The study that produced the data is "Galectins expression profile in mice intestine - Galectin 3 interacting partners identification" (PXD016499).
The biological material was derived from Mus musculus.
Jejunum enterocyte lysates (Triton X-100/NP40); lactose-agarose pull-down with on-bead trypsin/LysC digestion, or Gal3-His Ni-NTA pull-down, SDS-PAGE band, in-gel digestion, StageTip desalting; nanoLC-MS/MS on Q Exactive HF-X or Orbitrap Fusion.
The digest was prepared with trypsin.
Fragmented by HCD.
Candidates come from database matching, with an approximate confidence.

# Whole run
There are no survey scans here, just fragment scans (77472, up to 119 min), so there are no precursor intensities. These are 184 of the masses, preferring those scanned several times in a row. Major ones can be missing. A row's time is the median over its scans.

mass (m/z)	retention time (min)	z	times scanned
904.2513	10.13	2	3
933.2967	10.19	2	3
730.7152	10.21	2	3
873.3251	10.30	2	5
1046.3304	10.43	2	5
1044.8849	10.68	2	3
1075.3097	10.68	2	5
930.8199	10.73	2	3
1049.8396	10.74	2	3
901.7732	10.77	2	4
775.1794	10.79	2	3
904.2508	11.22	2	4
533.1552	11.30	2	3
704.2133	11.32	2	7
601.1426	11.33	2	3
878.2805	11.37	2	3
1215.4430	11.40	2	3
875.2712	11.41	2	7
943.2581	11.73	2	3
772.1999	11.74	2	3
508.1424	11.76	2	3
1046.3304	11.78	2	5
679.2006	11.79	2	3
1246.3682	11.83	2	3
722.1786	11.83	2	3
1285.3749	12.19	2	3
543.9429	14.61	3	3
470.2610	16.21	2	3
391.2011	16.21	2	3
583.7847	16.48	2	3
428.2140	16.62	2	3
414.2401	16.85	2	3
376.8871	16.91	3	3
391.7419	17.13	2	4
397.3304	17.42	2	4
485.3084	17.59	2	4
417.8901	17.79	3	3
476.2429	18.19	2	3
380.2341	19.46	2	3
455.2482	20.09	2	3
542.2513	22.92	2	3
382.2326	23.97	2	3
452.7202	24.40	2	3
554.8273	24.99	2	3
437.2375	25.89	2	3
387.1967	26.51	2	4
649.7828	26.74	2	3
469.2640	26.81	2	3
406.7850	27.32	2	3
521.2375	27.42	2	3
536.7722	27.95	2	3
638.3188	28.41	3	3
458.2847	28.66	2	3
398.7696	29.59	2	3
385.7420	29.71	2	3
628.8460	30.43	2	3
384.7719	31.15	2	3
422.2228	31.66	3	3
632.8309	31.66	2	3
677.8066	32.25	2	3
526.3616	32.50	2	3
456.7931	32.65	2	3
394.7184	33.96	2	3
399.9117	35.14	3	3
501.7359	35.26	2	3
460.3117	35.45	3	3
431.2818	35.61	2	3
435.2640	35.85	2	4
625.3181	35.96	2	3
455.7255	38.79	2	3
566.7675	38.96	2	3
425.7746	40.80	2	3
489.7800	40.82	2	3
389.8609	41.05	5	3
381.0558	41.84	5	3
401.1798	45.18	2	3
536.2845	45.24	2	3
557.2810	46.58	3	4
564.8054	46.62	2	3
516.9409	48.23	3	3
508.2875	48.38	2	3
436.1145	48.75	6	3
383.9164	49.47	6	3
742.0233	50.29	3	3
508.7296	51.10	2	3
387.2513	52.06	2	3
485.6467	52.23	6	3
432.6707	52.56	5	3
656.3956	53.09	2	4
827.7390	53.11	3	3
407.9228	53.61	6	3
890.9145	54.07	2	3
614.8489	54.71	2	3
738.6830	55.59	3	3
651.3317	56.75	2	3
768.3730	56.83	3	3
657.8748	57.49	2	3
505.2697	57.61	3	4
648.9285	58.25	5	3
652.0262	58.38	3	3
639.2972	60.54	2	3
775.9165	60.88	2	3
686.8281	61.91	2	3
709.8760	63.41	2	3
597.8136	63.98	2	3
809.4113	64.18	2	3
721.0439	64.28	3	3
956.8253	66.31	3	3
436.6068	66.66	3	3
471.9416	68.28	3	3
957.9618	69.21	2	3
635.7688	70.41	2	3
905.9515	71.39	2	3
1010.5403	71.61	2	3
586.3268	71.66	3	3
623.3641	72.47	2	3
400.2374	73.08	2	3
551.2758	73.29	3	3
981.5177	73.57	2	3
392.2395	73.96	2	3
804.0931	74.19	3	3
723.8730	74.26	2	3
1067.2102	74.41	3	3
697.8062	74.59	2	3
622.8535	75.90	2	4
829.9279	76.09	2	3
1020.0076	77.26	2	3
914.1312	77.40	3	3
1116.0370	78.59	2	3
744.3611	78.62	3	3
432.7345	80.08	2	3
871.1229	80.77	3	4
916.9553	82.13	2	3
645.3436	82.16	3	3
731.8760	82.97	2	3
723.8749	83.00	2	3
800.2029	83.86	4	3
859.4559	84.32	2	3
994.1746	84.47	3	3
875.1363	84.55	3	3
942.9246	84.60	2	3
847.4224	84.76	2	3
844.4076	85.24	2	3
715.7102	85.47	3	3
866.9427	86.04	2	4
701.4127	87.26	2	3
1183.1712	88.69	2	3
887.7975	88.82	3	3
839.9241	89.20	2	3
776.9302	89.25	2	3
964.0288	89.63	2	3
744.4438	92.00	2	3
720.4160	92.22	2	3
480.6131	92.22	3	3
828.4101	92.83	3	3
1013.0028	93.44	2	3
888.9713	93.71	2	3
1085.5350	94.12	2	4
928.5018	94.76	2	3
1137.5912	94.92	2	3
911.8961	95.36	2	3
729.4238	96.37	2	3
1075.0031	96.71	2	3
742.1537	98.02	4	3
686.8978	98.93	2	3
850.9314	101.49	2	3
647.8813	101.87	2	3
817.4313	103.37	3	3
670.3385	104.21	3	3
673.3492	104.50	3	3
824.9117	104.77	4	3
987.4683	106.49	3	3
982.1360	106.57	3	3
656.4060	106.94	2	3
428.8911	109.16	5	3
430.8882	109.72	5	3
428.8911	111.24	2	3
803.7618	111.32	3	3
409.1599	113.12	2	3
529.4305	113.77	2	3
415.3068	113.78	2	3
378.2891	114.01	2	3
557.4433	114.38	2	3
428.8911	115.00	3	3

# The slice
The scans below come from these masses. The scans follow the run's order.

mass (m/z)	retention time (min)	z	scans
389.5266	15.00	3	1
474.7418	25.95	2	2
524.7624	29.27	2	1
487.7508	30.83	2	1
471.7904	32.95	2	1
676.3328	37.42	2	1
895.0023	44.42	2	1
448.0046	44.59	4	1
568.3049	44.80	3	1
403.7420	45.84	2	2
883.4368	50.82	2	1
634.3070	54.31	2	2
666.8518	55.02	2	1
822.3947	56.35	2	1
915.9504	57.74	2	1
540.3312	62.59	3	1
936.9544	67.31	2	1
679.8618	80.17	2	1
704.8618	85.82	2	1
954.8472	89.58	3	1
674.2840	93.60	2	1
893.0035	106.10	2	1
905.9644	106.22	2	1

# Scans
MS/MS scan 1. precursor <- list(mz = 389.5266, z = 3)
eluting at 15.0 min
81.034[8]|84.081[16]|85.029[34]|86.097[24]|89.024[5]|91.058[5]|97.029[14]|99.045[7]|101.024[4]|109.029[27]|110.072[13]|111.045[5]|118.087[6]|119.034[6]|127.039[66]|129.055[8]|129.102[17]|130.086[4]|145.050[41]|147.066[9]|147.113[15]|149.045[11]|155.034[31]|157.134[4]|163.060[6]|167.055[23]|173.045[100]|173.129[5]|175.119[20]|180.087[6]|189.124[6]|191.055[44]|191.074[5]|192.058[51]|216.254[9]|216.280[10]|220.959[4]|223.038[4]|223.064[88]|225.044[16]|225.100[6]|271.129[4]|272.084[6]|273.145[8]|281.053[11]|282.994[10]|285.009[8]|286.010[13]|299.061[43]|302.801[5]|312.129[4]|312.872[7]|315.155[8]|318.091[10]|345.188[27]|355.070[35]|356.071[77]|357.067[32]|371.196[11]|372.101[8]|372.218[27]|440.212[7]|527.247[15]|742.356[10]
Proposed peptides: {"ISSHSQQHSR": 0.90}
Ions assigned: 86.097 is Imm-L/I, 110.072 is Imm-H, 173.129 is a2, 175.119 is y1, 440.212 is y7(2+), 527.247 is y9(2+), 742.356 is y6

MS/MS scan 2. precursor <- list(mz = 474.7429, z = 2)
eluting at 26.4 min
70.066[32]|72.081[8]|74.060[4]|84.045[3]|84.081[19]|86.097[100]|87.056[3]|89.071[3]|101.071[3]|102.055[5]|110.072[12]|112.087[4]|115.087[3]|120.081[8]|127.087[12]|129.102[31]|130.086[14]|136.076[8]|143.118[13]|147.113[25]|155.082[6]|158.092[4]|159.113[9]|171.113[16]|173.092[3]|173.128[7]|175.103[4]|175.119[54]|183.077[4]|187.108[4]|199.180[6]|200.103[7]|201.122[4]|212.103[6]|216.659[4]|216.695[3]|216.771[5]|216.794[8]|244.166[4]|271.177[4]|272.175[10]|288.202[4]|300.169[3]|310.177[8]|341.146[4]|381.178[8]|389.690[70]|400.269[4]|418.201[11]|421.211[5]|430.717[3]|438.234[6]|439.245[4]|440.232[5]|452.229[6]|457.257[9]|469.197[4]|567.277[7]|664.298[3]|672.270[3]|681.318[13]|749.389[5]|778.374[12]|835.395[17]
Proposed peptides: {"LGPNEQYK": 0.99}
Ions assigned: 70.066 is Imm-P, 84.045 is Imm-E-18, 84.081 is Imm-K-17, 86.097 is Imm-L/I, 87.056 is Imm-N, 101.071 is Imm-Q, 102.055 is Imm-E, 127.087 is int. GP-28, 129.102 is y1-18, 130.086 is y1-17, 136.076 is Imm-Y, 143.118 is a2, 147.113 is y1, 155.082 is int. GP, 171.113 is b2, 212.103 is int. PN, 310.177 is y2, 341.146 is int. PNE, 381.178 is y6-17(2+), 389.690 is y6(2+), 418.201 is y7(2+), 421.211 is y3-17, 438.234 is y3, 567.277 is y4, 664.298 is y5-17, 681.318 is y5, 778.374 is y6, 835.395 is y7

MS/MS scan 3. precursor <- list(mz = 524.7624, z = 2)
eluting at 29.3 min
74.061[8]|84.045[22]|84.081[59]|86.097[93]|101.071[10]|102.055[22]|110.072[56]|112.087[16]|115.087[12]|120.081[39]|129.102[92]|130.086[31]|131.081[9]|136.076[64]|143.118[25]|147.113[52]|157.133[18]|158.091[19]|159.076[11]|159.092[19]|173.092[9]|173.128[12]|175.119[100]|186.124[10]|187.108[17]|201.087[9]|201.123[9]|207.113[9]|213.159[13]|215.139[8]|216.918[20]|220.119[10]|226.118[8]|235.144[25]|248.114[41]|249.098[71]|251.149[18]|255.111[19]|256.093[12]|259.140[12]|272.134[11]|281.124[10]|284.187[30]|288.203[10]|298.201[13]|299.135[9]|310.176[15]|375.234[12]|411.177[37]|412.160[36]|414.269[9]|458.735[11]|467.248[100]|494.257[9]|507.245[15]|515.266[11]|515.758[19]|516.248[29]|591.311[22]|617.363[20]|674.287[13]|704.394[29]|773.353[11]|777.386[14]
Proposed peptides: {"DRWSEVTR": 0.99}
Ions assigned: 74.061 is Imm-T, 84.045 is Imm-E-18, 102.055 is Imm-E, 112.087 is Imm-R-17, 158.091 is y1-17, 159.092 is Imm-W, 175.119 is y1, 255.111 is b2-17, 259.140 is y2-17, 272.134 is b2, 375.234 is y3, 458.735 is y7-17(2+), 467.248 is y7(2+), 515.758 is precursor-18(2+), 516.248 is precursor-17(2+), 591.311 is y5, 674.287 is b5, 773.353 is b6, 777.386 is y6

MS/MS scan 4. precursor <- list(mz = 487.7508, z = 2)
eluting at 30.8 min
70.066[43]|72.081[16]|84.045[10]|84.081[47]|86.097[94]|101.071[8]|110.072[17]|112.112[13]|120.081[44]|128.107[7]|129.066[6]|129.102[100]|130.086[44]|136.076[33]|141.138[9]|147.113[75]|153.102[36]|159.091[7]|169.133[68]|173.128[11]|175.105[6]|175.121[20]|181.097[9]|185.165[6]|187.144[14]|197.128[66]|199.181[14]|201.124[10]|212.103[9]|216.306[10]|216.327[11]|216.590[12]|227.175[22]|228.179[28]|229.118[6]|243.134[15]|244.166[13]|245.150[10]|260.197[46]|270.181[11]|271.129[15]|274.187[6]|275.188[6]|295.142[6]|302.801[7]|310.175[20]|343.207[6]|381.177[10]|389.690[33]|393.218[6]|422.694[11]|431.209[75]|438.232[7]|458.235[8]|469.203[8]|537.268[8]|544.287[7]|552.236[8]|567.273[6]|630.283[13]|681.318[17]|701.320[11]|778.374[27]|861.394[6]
Proposed peptides: unidentified

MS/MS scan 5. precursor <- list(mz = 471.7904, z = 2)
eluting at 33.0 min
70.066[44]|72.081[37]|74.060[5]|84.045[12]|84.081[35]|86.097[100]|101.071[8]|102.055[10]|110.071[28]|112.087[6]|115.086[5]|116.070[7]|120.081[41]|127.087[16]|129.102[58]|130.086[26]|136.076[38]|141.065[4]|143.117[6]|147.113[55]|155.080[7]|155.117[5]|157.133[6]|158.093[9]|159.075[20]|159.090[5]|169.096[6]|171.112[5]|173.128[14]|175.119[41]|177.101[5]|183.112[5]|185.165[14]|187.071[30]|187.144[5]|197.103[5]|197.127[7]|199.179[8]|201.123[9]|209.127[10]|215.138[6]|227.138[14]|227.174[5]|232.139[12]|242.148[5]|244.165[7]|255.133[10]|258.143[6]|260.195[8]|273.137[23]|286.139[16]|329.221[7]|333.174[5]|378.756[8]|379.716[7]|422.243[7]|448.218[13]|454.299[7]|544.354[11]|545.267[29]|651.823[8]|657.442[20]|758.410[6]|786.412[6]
Proposed peptides: {"DAVLQLRK": 0.90}
Ions assigned: 72.081 is Imm-V, 84.045 is Imm-Q-17, 84.081 is Imm-K-17, 86.097 is Imm-L/I, 101.071 is Imm-Q, 112.087 is Imm-R-17, 129.102 is y1-18, 130.086 is y1-17, 147.113 is y1, 159.075 is a2, 187.071 is b2, 258.143 is a3, 286.139 is b3, 329.221 is y5(2+), 378.756 is y6(2+), 454.299 is int. VLQL, 544.354 is y4, 657.442 is y5

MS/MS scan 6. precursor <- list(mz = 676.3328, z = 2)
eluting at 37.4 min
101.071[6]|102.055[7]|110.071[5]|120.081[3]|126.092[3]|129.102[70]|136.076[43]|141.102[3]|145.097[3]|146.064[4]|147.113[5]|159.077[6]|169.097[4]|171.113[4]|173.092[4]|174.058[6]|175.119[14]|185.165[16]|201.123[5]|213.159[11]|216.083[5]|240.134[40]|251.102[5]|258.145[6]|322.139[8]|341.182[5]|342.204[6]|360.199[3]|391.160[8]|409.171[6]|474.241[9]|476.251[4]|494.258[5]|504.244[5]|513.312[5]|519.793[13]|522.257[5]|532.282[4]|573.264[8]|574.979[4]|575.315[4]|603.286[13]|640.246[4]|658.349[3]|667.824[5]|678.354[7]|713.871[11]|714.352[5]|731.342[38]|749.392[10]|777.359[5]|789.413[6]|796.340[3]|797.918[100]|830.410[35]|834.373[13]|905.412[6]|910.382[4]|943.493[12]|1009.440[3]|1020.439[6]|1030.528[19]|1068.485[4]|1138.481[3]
Proposed peptides: {"TGYSLVQENGQR": 0.99}
Ions assigned: 101.071 is Imm-Q, 102.055 is Imm-E, 136.076 is Imm-Y, 159.077 is b2, 175.119 is y1, 322.139 is b3, 360.199 is y3, 391.160 is b4-18, 409.171 is b4, 474.241 is y4, 494.258 is a5, 504.244 is b5-18, 522.257 is b5, 603.286 is y5, 667.824 is precursor-17(2+), 731.342 is y6, 830.410 is y7, 943.493 is y8, 1030.528 is y9
Another precursor seems to contribute: DSQDAGGFGPEDR, charge 2, m/z 675.78; its peaks: 573.264 is y5, 834.373 is y8, 905.412 is y9, 1020.439 is y10

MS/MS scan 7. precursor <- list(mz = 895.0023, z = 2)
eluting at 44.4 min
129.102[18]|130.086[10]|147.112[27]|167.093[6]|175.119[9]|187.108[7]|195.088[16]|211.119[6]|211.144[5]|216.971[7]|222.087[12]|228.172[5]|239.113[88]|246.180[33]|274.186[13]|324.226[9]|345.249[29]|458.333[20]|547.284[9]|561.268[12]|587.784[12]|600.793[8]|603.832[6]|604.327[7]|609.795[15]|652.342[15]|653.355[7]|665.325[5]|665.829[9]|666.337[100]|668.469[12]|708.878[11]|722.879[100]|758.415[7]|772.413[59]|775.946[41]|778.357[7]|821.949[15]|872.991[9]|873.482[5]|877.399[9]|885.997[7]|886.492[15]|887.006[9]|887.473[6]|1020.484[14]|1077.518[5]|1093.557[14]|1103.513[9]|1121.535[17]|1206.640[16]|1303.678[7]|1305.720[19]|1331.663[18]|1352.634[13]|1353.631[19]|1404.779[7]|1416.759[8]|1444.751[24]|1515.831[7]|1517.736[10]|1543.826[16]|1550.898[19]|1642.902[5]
Proposed peptides: {"THPGNRDLETPIIVVK": 0.99}
Ions assigned: 129.102 is y1-18, 130.086 is y1-17, 147.112 is y1, 211.119 is a2, 211.144 is int. PI, 228.172 is y2-18, 239.113 is b2, 246.180 is y2, 324.226 is int. PII, 345.249 is y3, 458.333 is y4, 561.268 is b10(2+), 600.793 is b11-18(2+), 609.795 is b11(2+), 666.337 is b12(2+), 668.469 is y6, 722.879 is b13(2+), 772.413 is b14(2+), 775.946 is y14(2+), 778.357 is b7, 821.949 is b15(2+), 885.997 is precursor-18(2+), 886.492 is precursor-17(2+), 1020.484 is b9, 1103.513 is b10-18, 1121.535 is b10, 1303.678 is a12, 1331.663 is b12, 1416.759 is a13, 1444.751 is b13, 1515.831 is a14, 1543.826 is b14, 1550.898 is y14, 1642.902 is b15

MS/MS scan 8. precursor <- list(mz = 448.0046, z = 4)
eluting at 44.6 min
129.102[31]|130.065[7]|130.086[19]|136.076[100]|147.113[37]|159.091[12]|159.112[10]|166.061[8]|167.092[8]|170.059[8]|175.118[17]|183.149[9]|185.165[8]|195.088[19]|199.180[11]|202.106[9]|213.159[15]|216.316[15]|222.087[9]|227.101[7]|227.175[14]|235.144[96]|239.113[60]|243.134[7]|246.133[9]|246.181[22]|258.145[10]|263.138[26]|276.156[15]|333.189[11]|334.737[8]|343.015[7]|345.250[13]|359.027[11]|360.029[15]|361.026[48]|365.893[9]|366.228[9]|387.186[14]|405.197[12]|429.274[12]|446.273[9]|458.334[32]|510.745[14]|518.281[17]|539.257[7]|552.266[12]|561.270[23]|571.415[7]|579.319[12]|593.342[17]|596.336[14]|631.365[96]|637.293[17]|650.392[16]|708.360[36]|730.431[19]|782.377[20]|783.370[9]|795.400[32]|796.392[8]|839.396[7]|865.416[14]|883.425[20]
The same neutral mass as scan 7, at another charge and at about the same time. Recurring here: scan 7's b2, b10(2+), y1, y2, y3 and y4.
Proposed peptides: {"THPGNRDLETPIIVVK": 0.99}
Ions assigned: 129.102 is y1-18, 130.086 is y1-17, 147.113 is y1, 239.113 is b2, 246.181 is y2, 334.737 is y6(2+), 345.250 is y3, 458.334 is y4, 510.745 is b9(2+), 552.266 is b10-18(2+), 561.270 is b10(2+), 571.415 is y5

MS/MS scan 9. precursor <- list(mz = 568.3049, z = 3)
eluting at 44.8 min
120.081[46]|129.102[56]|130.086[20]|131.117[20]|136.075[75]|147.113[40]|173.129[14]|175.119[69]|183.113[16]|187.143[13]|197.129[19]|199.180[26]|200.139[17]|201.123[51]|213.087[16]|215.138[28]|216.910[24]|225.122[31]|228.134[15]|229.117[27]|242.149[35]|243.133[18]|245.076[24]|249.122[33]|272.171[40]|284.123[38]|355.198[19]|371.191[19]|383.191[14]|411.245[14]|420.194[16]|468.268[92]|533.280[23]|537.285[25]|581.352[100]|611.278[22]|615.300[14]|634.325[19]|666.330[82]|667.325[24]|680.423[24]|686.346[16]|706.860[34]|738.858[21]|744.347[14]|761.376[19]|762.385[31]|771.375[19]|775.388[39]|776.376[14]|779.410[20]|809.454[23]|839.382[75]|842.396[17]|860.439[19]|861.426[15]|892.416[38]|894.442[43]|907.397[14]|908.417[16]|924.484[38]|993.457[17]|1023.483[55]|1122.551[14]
Proposed peptides: {"RVH(ox)QEIDEVIGHVR": 0.65}
Ions assigned: 120.081 is b2-17(2+), 175.119 is y1, 371.191 is int. QEI, 411.245 is y3, 468.268 is y4, 537.285 is b4, 581.352 is y5, 666.330 is b5, 680.423 is y6, 762.385 is b6-17, 779.410 is b6, 809.454 is y7, 894.442 is b7, 924.484 is y8, 1023.483 is b8, 1122.551 is b9

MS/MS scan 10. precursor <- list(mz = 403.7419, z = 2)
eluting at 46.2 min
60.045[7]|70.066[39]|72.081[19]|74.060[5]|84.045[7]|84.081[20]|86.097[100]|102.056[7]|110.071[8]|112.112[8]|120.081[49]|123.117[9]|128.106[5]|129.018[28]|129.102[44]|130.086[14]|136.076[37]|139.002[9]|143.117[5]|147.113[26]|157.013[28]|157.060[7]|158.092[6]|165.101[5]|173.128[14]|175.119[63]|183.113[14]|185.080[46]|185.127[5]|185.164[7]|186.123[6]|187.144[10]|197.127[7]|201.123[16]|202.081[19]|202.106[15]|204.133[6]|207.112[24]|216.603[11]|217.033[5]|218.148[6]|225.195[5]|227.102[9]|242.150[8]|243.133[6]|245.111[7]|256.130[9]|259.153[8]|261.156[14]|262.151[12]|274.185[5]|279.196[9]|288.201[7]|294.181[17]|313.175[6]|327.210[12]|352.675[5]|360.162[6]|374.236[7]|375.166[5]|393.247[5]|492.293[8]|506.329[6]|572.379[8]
Proposed peptides: {"SNVLVFK": 0.98}
Ions assigned: 60.045 is a1, 72.081 is Imm-V, 84.081 is Imm-K-17, 86.097 is Imm-L/I, 120.081 is Imm-F, 129.102 is y1-18, 130.086 is y1-17, 147.113 is y1, 202.081 is b2, 294.181 is y2, 393.247 is y3, 506.329 is y4

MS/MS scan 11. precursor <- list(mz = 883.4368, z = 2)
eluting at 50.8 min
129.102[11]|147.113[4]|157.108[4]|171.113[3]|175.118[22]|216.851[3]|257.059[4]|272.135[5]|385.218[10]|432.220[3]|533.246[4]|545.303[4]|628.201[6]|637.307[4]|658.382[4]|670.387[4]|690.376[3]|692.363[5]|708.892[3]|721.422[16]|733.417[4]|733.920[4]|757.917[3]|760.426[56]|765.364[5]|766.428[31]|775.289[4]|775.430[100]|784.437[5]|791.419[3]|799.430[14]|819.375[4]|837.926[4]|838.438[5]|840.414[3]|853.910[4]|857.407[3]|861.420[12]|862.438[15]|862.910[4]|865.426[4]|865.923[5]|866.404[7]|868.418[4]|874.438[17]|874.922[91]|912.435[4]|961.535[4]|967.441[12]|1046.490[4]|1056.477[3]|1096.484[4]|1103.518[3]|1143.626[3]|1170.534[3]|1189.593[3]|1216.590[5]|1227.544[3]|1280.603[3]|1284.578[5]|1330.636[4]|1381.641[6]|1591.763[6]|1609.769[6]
Proposed peptides: {"RVETALESC(cam)GLNFNR": 0.99}
Ions assigned: 157.108 is y1-18, 175.118 is y1, 272.135 is y2-17, 385.218 is b3, 432.220 is int. GLNF, 533.246 is y4-17, 670.387 is b6, 799.430 is b7, 874.438 is precursor-18(2+), 874.922 is precursor-17(2+), 967.441 is y8, 1046.490 is b9, 1096.484 is y9, 1103.518 is b10, 1216.590 is b11, 1280.603 is y11, 1330.636 is b12, 1381.641 is y12, 1591.763 is b14, 1609.769 is y14

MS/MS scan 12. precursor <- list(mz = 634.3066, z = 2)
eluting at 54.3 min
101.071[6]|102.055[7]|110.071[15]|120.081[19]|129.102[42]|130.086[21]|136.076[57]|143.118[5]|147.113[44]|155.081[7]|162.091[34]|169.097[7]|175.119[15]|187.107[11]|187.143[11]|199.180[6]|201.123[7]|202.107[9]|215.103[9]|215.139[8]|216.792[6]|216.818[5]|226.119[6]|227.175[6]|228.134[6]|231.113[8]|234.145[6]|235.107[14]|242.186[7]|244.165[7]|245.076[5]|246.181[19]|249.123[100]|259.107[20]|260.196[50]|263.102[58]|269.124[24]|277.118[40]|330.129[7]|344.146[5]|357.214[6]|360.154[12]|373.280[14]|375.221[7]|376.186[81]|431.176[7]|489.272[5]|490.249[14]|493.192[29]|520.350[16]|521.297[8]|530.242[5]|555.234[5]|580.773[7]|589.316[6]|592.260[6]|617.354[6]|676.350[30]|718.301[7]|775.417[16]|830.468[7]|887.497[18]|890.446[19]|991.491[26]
Proposed peptides: {"(+26)-YSTDVSVDEVK": 0.85}
Ions assigned: 102.055 is Imm-E, 129.102 is y1-18, 130.086 is y1-17, 136.076 is Imm-Y, 147.113 is y1, 162.091 is a1, 169.097 is int. VS-18, 187.107 is int. VS, 215.103 is int. DV, 245.076 is int. DE, 246.181 is y2, 249.123 is a2, 259.107 is b2-18, 277.118 is b2, 344.146 is int. VDE, 357.214 is y3-18, 360.154 is b3-18, 375.221 is y3, 431.176 is int. SVDE, 490.249 is y4, 493.192 is b4, 589.316 is y5, 592.260 is b5, 676.350 is y6, 775.417 is y7, 890.446 is y8, 991.491 is y9

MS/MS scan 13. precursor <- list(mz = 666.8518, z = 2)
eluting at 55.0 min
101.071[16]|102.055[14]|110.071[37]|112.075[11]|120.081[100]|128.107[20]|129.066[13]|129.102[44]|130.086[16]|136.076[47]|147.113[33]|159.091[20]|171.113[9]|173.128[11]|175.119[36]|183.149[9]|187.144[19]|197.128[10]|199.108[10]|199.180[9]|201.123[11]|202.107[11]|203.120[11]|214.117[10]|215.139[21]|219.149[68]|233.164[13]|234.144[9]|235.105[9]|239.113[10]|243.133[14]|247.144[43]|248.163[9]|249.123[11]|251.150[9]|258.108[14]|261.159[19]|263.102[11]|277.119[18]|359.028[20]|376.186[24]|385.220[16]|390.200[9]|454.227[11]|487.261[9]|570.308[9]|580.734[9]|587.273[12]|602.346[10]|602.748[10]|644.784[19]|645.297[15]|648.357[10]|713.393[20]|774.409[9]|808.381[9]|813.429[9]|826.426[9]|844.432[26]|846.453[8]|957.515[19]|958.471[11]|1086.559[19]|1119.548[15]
Proposed peptides: {"VFELMTNLHTK": 0.99}
Ions assigned: 102.055 is Imm-E, 110.071 is Imm-H, 120.081 is Imm-F, 129.102 is y1-18, 130.086 is y1-17, 147.113 is y1, 219.149 is a2, 247.144 is b2, 248.163 is y2, 376.186 is b3, 385.220 is y3, 390.200 is int. FEL, 713.393 is y6, 826.426 is y7-18, 844.432 is y7, 957.515 is y8, 1086.559 is y9

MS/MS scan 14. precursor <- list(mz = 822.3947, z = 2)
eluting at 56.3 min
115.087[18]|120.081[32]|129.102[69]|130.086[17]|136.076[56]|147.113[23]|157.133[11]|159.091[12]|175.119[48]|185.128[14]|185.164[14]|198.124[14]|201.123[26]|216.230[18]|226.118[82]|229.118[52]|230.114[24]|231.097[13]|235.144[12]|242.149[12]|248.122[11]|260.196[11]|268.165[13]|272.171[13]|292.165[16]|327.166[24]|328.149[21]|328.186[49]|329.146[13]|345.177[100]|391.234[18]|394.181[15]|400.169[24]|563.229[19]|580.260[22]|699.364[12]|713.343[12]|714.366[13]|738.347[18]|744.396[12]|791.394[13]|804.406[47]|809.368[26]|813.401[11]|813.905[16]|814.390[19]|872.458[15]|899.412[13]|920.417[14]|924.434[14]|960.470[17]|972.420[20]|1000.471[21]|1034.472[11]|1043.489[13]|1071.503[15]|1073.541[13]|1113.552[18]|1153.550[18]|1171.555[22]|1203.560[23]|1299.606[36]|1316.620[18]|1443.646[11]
Proposed peptides: {"LDVYTQWHQQPQT": 0.99}
Ions assigned: 136.076 is Imm-Y, 159.091 is Imm-W, 201.123 is a2, 229.118 is b2, 230.114 is y2-18, 231.097 is y2-17, 248.122 is y2, 327.166 is y3-18, 328.149 is y3-17, 328.186 is b3, 345.177 is y3, 394.181 is int. HQQ, 580.260 is int. QWHQ, 738.347 is y6, 813.401 is precursor-18(2+), 813.905 is precursor-18(2+) 13C, 924.434 is y7, 1034.472 is y8-18, 1043.489 is b8, 1153.550 is y9, 1171.555 is b9, 1299.606 is b10, 1316.620 is y10

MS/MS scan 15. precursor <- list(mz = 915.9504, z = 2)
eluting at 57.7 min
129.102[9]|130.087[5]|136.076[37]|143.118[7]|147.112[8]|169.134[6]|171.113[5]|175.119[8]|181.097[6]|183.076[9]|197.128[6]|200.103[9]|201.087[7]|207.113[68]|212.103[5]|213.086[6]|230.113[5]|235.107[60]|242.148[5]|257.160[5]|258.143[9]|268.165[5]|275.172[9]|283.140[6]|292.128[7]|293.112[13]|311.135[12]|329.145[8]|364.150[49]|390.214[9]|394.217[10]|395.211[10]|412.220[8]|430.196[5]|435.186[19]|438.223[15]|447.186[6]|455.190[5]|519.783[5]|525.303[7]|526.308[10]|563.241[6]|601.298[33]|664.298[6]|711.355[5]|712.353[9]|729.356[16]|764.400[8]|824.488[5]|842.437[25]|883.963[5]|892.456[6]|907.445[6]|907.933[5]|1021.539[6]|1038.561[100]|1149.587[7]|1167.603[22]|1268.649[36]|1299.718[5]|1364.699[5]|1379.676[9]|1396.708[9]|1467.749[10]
Proposed peptides: {"AYEAQTEPVLQYYQK": 0.99}
Ions assigned: 129.102 is y1-18, 130.087 is y1-17, 136.076 is Imm-Y, 147.112 is y1, 169.134 is int. PV-28, 183.076 is int. EA-18, 197.128 is int. PV, 200.103 is int. AQ, 201.087 is int. EA, 207.113 is a2, 212.103 is int. QT-18, 230.113 is int. QT, 235.107 is b2, 242.148 is int. LQ, 257.160 is y2-18, 258.143 is y2-17, 275.172 is y2, 292.128 is int. QY, 293.112 is int. YE, 311.135 is int. EAQ-18, 329.145 is int. EAQ, 364.150 is b3, 430.196 is int. EAQT, 435.186 is b4, 455.190 is int. QYY, 519.783 is y8(2+), 563.241 is b5, 601.298 is y4, 664.298 is b6, 729.356 is y5, 764.400 is int. PVLQYY, 842.437 is y6, 1021.539 is y8-17, 1038.561 is y8, 1149.587 is y9-18, 1167.603 is y9, 1268.649 is y10, 1379.676 is y11-17, 1396.708 is y11, 1467.749 is y12

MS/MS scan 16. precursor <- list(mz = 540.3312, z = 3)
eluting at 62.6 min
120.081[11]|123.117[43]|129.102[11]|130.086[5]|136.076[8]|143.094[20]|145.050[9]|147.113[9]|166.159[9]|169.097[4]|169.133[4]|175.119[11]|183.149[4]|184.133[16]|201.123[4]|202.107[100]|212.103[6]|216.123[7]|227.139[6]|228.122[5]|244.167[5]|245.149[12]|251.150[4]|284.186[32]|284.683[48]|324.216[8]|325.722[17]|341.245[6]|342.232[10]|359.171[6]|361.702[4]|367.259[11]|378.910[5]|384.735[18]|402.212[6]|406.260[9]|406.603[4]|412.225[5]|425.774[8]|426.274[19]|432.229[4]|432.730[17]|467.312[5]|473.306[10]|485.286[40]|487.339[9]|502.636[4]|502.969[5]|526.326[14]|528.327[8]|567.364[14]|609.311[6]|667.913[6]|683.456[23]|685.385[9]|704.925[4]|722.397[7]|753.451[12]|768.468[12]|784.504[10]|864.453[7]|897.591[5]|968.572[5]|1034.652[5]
Proposed peptides: {"IPNFLHLTPVAIKR": 0.99}
Ions assigned: 120.081 is Imm-F, 175.119 is y1, 183.149 is a2, 342.232 is y6(2+), 361.702 is b6(2+), 487.339 is y4, 502.636 is y13(3+), 502.969 is y13(3+) 13C, 683.456 is y6, 704.925 is y12(2+), 722.397 is b6, 753.451 is y13(2+), 784.504 is y7, 897.591 is y8, 1034.652 is y9

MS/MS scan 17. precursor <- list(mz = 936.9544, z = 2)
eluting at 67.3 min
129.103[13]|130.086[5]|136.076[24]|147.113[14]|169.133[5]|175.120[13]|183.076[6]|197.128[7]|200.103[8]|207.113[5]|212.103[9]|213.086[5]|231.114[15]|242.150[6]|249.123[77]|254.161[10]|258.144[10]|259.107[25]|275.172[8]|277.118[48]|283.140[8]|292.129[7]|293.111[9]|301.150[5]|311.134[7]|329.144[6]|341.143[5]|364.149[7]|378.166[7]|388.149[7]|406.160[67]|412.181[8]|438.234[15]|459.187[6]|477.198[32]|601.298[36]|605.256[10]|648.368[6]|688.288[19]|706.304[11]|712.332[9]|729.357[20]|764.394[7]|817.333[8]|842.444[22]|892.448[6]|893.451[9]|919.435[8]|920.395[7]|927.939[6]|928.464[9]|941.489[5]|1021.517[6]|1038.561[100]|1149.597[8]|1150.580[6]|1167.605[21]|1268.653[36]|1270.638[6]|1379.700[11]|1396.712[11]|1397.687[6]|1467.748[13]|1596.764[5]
Against scan 15, this peptide measures about 42.01 Da heavier. Shared peaks include scan 15's y4, y5, y6, y8, y9, y10, y11 and y12. Moved by the same mass: scan 15's b2 to 277.118, b3 to 406.160, b4 to 477.198, b5 to 605.256, b6 to 706.304.
Proposed peptides: {"(ac)-AYEAQTEPVLQYYQK": 0.55}
Ions assigned: 129.103 is y1-18, 130.086 is y1-17, 136.076 is Imm-Y, 147.113 is y1, 169.133 is int. PV-28, 197.128 is int. PV, 200.103 is int. AQ, 242.150 is int. LQ, 249.123 is a2, 258.144 is y2-17, 259.107 is b2-18, 275.172 is y2, 277.118 is b2, 283.140 is int. AQT-18, 292.129 is int. QY, 293.111 is int. YE, 301.150 is int. AQT, 311.134 is int. EAQ-18, 329.144 is int. EAQ, 364.149 is int. YEA, 378.166 is a3, 388.149 is b3-18, 406.160 is b3, 438.234 is y3, 459.187 is b4-18, 477.198 is b4, 601.298 is y4, 605.256 is b5, 688.288 is b6-18, 706.304 is b6, 712.332 is y5-17, 729.357 is y5, 764.394 is int. PVLQYY, 817.333 is b7-18, 842.444 is y6, 1038.561 is y8, 1149.597 is y9-18, 1150.580 is y9-17, 1167.605 is y9, 1268.653 is y10, 1396.712 is y11, 1467.748 is y12

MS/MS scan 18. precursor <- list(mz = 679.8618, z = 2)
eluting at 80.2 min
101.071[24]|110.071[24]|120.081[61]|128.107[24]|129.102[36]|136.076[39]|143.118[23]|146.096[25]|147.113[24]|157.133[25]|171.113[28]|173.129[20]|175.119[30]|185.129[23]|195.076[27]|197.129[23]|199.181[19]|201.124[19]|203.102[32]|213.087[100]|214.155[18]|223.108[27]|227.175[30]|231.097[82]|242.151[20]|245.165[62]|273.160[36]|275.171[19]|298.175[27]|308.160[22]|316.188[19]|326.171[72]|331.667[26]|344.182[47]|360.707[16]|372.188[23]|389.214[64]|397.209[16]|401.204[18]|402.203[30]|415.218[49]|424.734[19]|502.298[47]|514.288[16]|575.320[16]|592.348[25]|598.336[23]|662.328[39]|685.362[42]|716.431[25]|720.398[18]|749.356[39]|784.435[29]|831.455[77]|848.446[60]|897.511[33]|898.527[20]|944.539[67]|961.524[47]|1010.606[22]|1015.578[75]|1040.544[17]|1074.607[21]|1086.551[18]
Proposed peptides: none found

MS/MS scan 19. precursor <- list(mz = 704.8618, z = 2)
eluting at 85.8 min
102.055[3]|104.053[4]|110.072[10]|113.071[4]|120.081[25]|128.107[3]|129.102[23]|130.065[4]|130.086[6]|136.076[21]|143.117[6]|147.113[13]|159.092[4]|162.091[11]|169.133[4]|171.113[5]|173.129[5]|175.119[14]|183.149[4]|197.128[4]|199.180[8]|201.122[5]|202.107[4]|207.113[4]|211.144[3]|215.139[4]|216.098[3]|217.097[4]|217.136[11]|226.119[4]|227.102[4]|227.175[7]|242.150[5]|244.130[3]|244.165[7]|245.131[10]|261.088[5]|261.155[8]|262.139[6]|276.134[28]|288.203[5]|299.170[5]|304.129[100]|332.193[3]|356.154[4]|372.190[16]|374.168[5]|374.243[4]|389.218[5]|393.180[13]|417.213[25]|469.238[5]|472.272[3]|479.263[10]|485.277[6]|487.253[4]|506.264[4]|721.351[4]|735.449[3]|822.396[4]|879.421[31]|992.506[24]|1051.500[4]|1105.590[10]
Proposed peptides: {"(+26)-YNILGTNTIMDK": 0.90}
Ions assigned: 104.053 is Imm-M, 129.102 is y1-18, 130.086 is y1-17, 136.076 is Imm-Y, 143.117 is int. LG-28, 147.113 is y1, 162.091 is a1, 171.113 is int. LG, 197.128 is int. TI-18, 199.180 is int. IL-28, 215.139 is int. TI, 216.098 is int. TN, 217.136 is int. IM-28, 227.175 is int. IL, 244.130 is y2-18, 245.131 is int. IM, 262.139 is y2, 276.134 is a2, 304.129 is b2, 374.168 is int. GTNT, 389.218 is a3, 393.180 is y3, 417.213 is b3, 506.264 is y4, 721.351 is y6, 822.396 is y7, 879.421 is y8, 992.506 is y9, 1105.590 is y10

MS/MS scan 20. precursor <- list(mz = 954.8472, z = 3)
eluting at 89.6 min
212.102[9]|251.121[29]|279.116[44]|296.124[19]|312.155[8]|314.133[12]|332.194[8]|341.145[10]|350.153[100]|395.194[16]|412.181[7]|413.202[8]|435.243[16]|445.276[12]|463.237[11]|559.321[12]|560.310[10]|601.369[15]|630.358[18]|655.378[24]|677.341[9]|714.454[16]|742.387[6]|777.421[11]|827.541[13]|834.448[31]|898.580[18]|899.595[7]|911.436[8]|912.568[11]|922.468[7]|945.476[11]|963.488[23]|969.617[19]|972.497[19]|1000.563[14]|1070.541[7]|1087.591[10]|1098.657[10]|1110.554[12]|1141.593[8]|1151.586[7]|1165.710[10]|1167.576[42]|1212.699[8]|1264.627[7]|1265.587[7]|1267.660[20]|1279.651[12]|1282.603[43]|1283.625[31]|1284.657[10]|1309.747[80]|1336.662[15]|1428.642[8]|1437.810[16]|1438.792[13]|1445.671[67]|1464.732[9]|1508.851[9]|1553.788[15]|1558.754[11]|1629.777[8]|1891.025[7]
Proposed peptides: {"DPTVGSSTKVPEGVAGAPNEAALLALIER": 0.90}
Ions assigned: 296.124 is b3-18, 314.133 is b3, 341.145 is int. PNE, 395.194 is b4-18, 412.181 is int. APNE, 413.202 is b4, 601.369 is y5, 655.378 is y12(2+), 714.454 is y6, 827.541 is y7, 898.580 is y8, 969.617 is y9, 972.497 is b10, 1098.657 is y10, 1212.699 is y11, 1309.747 is y12, 1336.662 is b14-18, 1437.810 is y14, 1464.732 is b16-18, 1508.851 is y15, 1553.788 is b17, 1891.025 is y19

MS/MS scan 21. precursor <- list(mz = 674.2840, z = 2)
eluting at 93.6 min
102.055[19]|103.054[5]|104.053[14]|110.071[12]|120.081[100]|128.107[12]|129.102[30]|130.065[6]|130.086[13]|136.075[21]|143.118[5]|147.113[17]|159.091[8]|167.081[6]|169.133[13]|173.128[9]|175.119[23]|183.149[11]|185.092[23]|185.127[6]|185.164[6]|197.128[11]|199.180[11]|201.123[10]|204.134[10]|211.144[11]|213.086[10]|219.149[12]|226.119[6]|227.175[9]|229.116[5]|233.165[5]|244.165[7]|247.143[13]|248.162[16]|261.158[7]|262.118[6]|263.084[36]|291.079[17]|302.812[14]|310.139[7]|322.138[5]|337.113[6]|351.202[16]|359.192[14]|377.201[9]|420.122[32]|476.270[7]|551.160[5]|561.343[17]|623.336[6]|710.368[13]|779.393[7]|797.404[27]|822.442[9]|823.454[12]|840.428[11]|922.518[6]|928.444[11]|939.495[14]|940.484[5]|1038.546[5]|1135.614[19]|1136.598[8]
Proposed peptides: {"C(pyrocam)FEMSSFVETK": 0.75}
Ions assigned: 102.055 is Imm-E, 104.053 is Imm-M, 120.081 is Imm-F, 129.102 is y1-18, 130.086 is y1-17, 147.113 is y1, 201.123 is int. VE-28, 219.149 is int. FV-28, 229.116 is int. VE, 247.143 is int. FV, 248.162 is y2, 263.084 is a2, 291.079 is b2, 322.138 is int. SSF, 359.192 is y3-18, 377.201 is y3, 420.122 is b3, 476.270 is y4, 551.160 is b4, 623.336 is y5, 710.368 is y6, 779.393 is y7-18, 797.404 is y7, 928.444 is y8

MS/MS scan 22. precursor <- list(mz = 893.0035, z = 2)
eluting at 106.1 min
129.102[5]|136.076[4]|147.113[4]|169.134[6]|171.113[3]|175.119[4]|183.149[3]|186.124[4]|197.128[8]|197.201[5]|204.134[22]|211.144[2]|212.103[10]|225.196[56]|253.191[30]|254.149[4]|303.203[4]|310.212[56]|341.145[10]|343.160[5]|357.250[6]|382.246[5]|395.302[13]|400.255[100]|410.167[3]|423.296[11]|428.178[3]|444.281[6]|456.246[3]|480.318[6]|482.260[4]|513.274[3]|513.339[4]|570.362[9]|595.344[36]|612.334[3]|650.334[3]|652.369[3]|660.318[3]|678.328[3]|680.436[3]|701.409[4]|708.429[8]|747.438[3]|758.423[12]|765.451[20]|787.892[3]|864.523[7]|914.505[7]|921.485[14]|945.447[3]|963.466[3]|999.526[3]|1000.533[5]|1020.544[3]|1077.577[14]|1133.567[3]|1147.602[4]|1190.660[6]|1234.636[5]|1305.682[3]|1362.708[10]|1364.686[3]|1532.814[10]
Proposed peptides: {"(+26)-ILGLGDLGVYGMGIPVGK": 0.90}
Ions assigned: 129.102 is y1-18, 136.076 is Imm-Y, 147.113 is y1, 169.134 is int. PV-28, 171.113 is int. LG, 183.149 is int. IP-28, 186.124 is y2-18, 197.128 is int. PV, 204.134 is y2, 211.144 is int. IP, 225.196 is a2, 253.191 is b2, 254.149 is int. PVG, 303.203 is y3, 310.212 is b3, 343.160 is int. GLGD, 382.246 is y4-18, 395.302 is a4, 400.255 is y4, 423.296 is b4, 480.318 is b5, 513.339 is y5, 570.362 is y6, 595.344 is b6, 680.436 is a7, 708.429 is b7, 747.438 is b8-18, 758.423 is y8, 765.451 is b8, 864.523 is b9, 921.485 is y9, 1077.577 is y11, 1190.660 is y12, 1305.682 is y13, 1362.708 is y14, 1532.814 is y16

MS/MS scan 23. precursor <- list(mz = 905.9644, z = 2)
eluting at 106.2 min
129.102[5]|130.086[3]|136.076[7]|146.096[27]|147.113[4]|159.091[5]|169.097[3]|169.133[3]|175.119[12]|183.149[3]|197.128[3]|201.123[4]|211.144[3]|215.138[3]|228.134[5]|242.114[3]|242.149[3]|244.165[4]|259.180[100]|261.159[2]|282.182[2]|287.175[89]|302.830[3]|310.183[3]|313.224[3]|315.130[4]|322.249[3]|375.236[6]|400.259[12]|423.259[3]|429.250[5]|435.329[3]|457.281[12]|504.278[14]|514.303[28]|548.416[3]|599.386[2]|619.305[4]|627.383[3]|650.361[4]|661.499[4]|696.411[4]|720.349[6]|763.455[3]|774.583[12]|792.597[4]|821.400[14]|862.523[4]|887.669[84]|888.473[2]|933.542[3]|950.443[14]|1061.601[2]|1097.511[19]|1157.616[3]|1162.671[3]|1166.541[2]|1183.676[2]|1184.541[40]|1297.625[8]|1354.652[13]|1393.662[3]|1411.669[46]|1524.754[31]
Proposed peptides: {"(+26)-LFIGGLSFETTDESLR": 0.85}
Ions assigned: 175.119 is y1, 201.123 is int. LS, 228.134 is int. IGG, 259.180 is a2, 261.159 is int. FI, 287.175 is b2, 375.236 is y3, 400.259 is b3, 457.281 is b4, 504.278 is y4, 514.303 is b5, 619.305 is y5, 627.383 is b6, 696.411 is b7-18, 720.349 is y6, 821.400 is y7, 950.443 is y8, 1097.511 is y9, 1166.541 is y10-18, 1184.541 is y10, 1297.625 is y11, 1354.652 is y12, 1393.662 is y13-18, 1411.669 is y13, 1524.754 is y14

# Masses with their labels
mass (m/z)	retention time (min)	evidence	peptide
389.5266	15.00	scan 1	ISSHSQQHSR
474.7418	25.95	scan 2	LGPNEQYK
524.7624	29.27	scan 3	DRWSEVTR
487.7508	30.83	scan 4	no label
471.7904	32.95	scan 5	DAVLQLRK
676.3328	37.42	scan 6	TGYSLVQENGQR
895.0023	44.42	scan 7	THPGNRDLETPIIVVK
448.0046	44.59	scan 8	THPGNRDLETPIIVVK
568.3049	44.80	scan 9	RVH(ox)QEIDEVIGHVR (uncertain)
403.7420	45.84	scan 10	SNVLVFK
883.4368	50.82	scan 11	RVETALESC(cam)GLNFNR
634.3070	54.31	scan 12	(+26)-YSTDVSVDEVK
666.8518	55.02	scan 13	VFELMTNLHTK
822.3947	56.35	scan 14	LDVYTQWHQQPQT
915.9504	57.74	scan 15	AYEAQTEPVLQYYQK
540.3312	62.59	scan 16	IPNFLHLTPVAIKR
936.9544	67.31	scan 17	(ac)-AYEAQTEPVLQYYQK (uncertain)
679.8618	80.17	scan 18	no label
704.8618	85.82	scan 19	(+26)-YNILGTNTIMDK
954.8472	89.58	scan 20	DPTVGSSTKVPEGVAGAPNEAALLALIER
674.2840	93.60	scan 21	C(pyrocam)FEMSSFVETK (uncertain)
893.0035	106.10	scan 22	(+26)-ILGLGDLGVYGMGIPVGK
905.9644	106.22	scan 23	(+26)-LFIGGLSFETTDESLR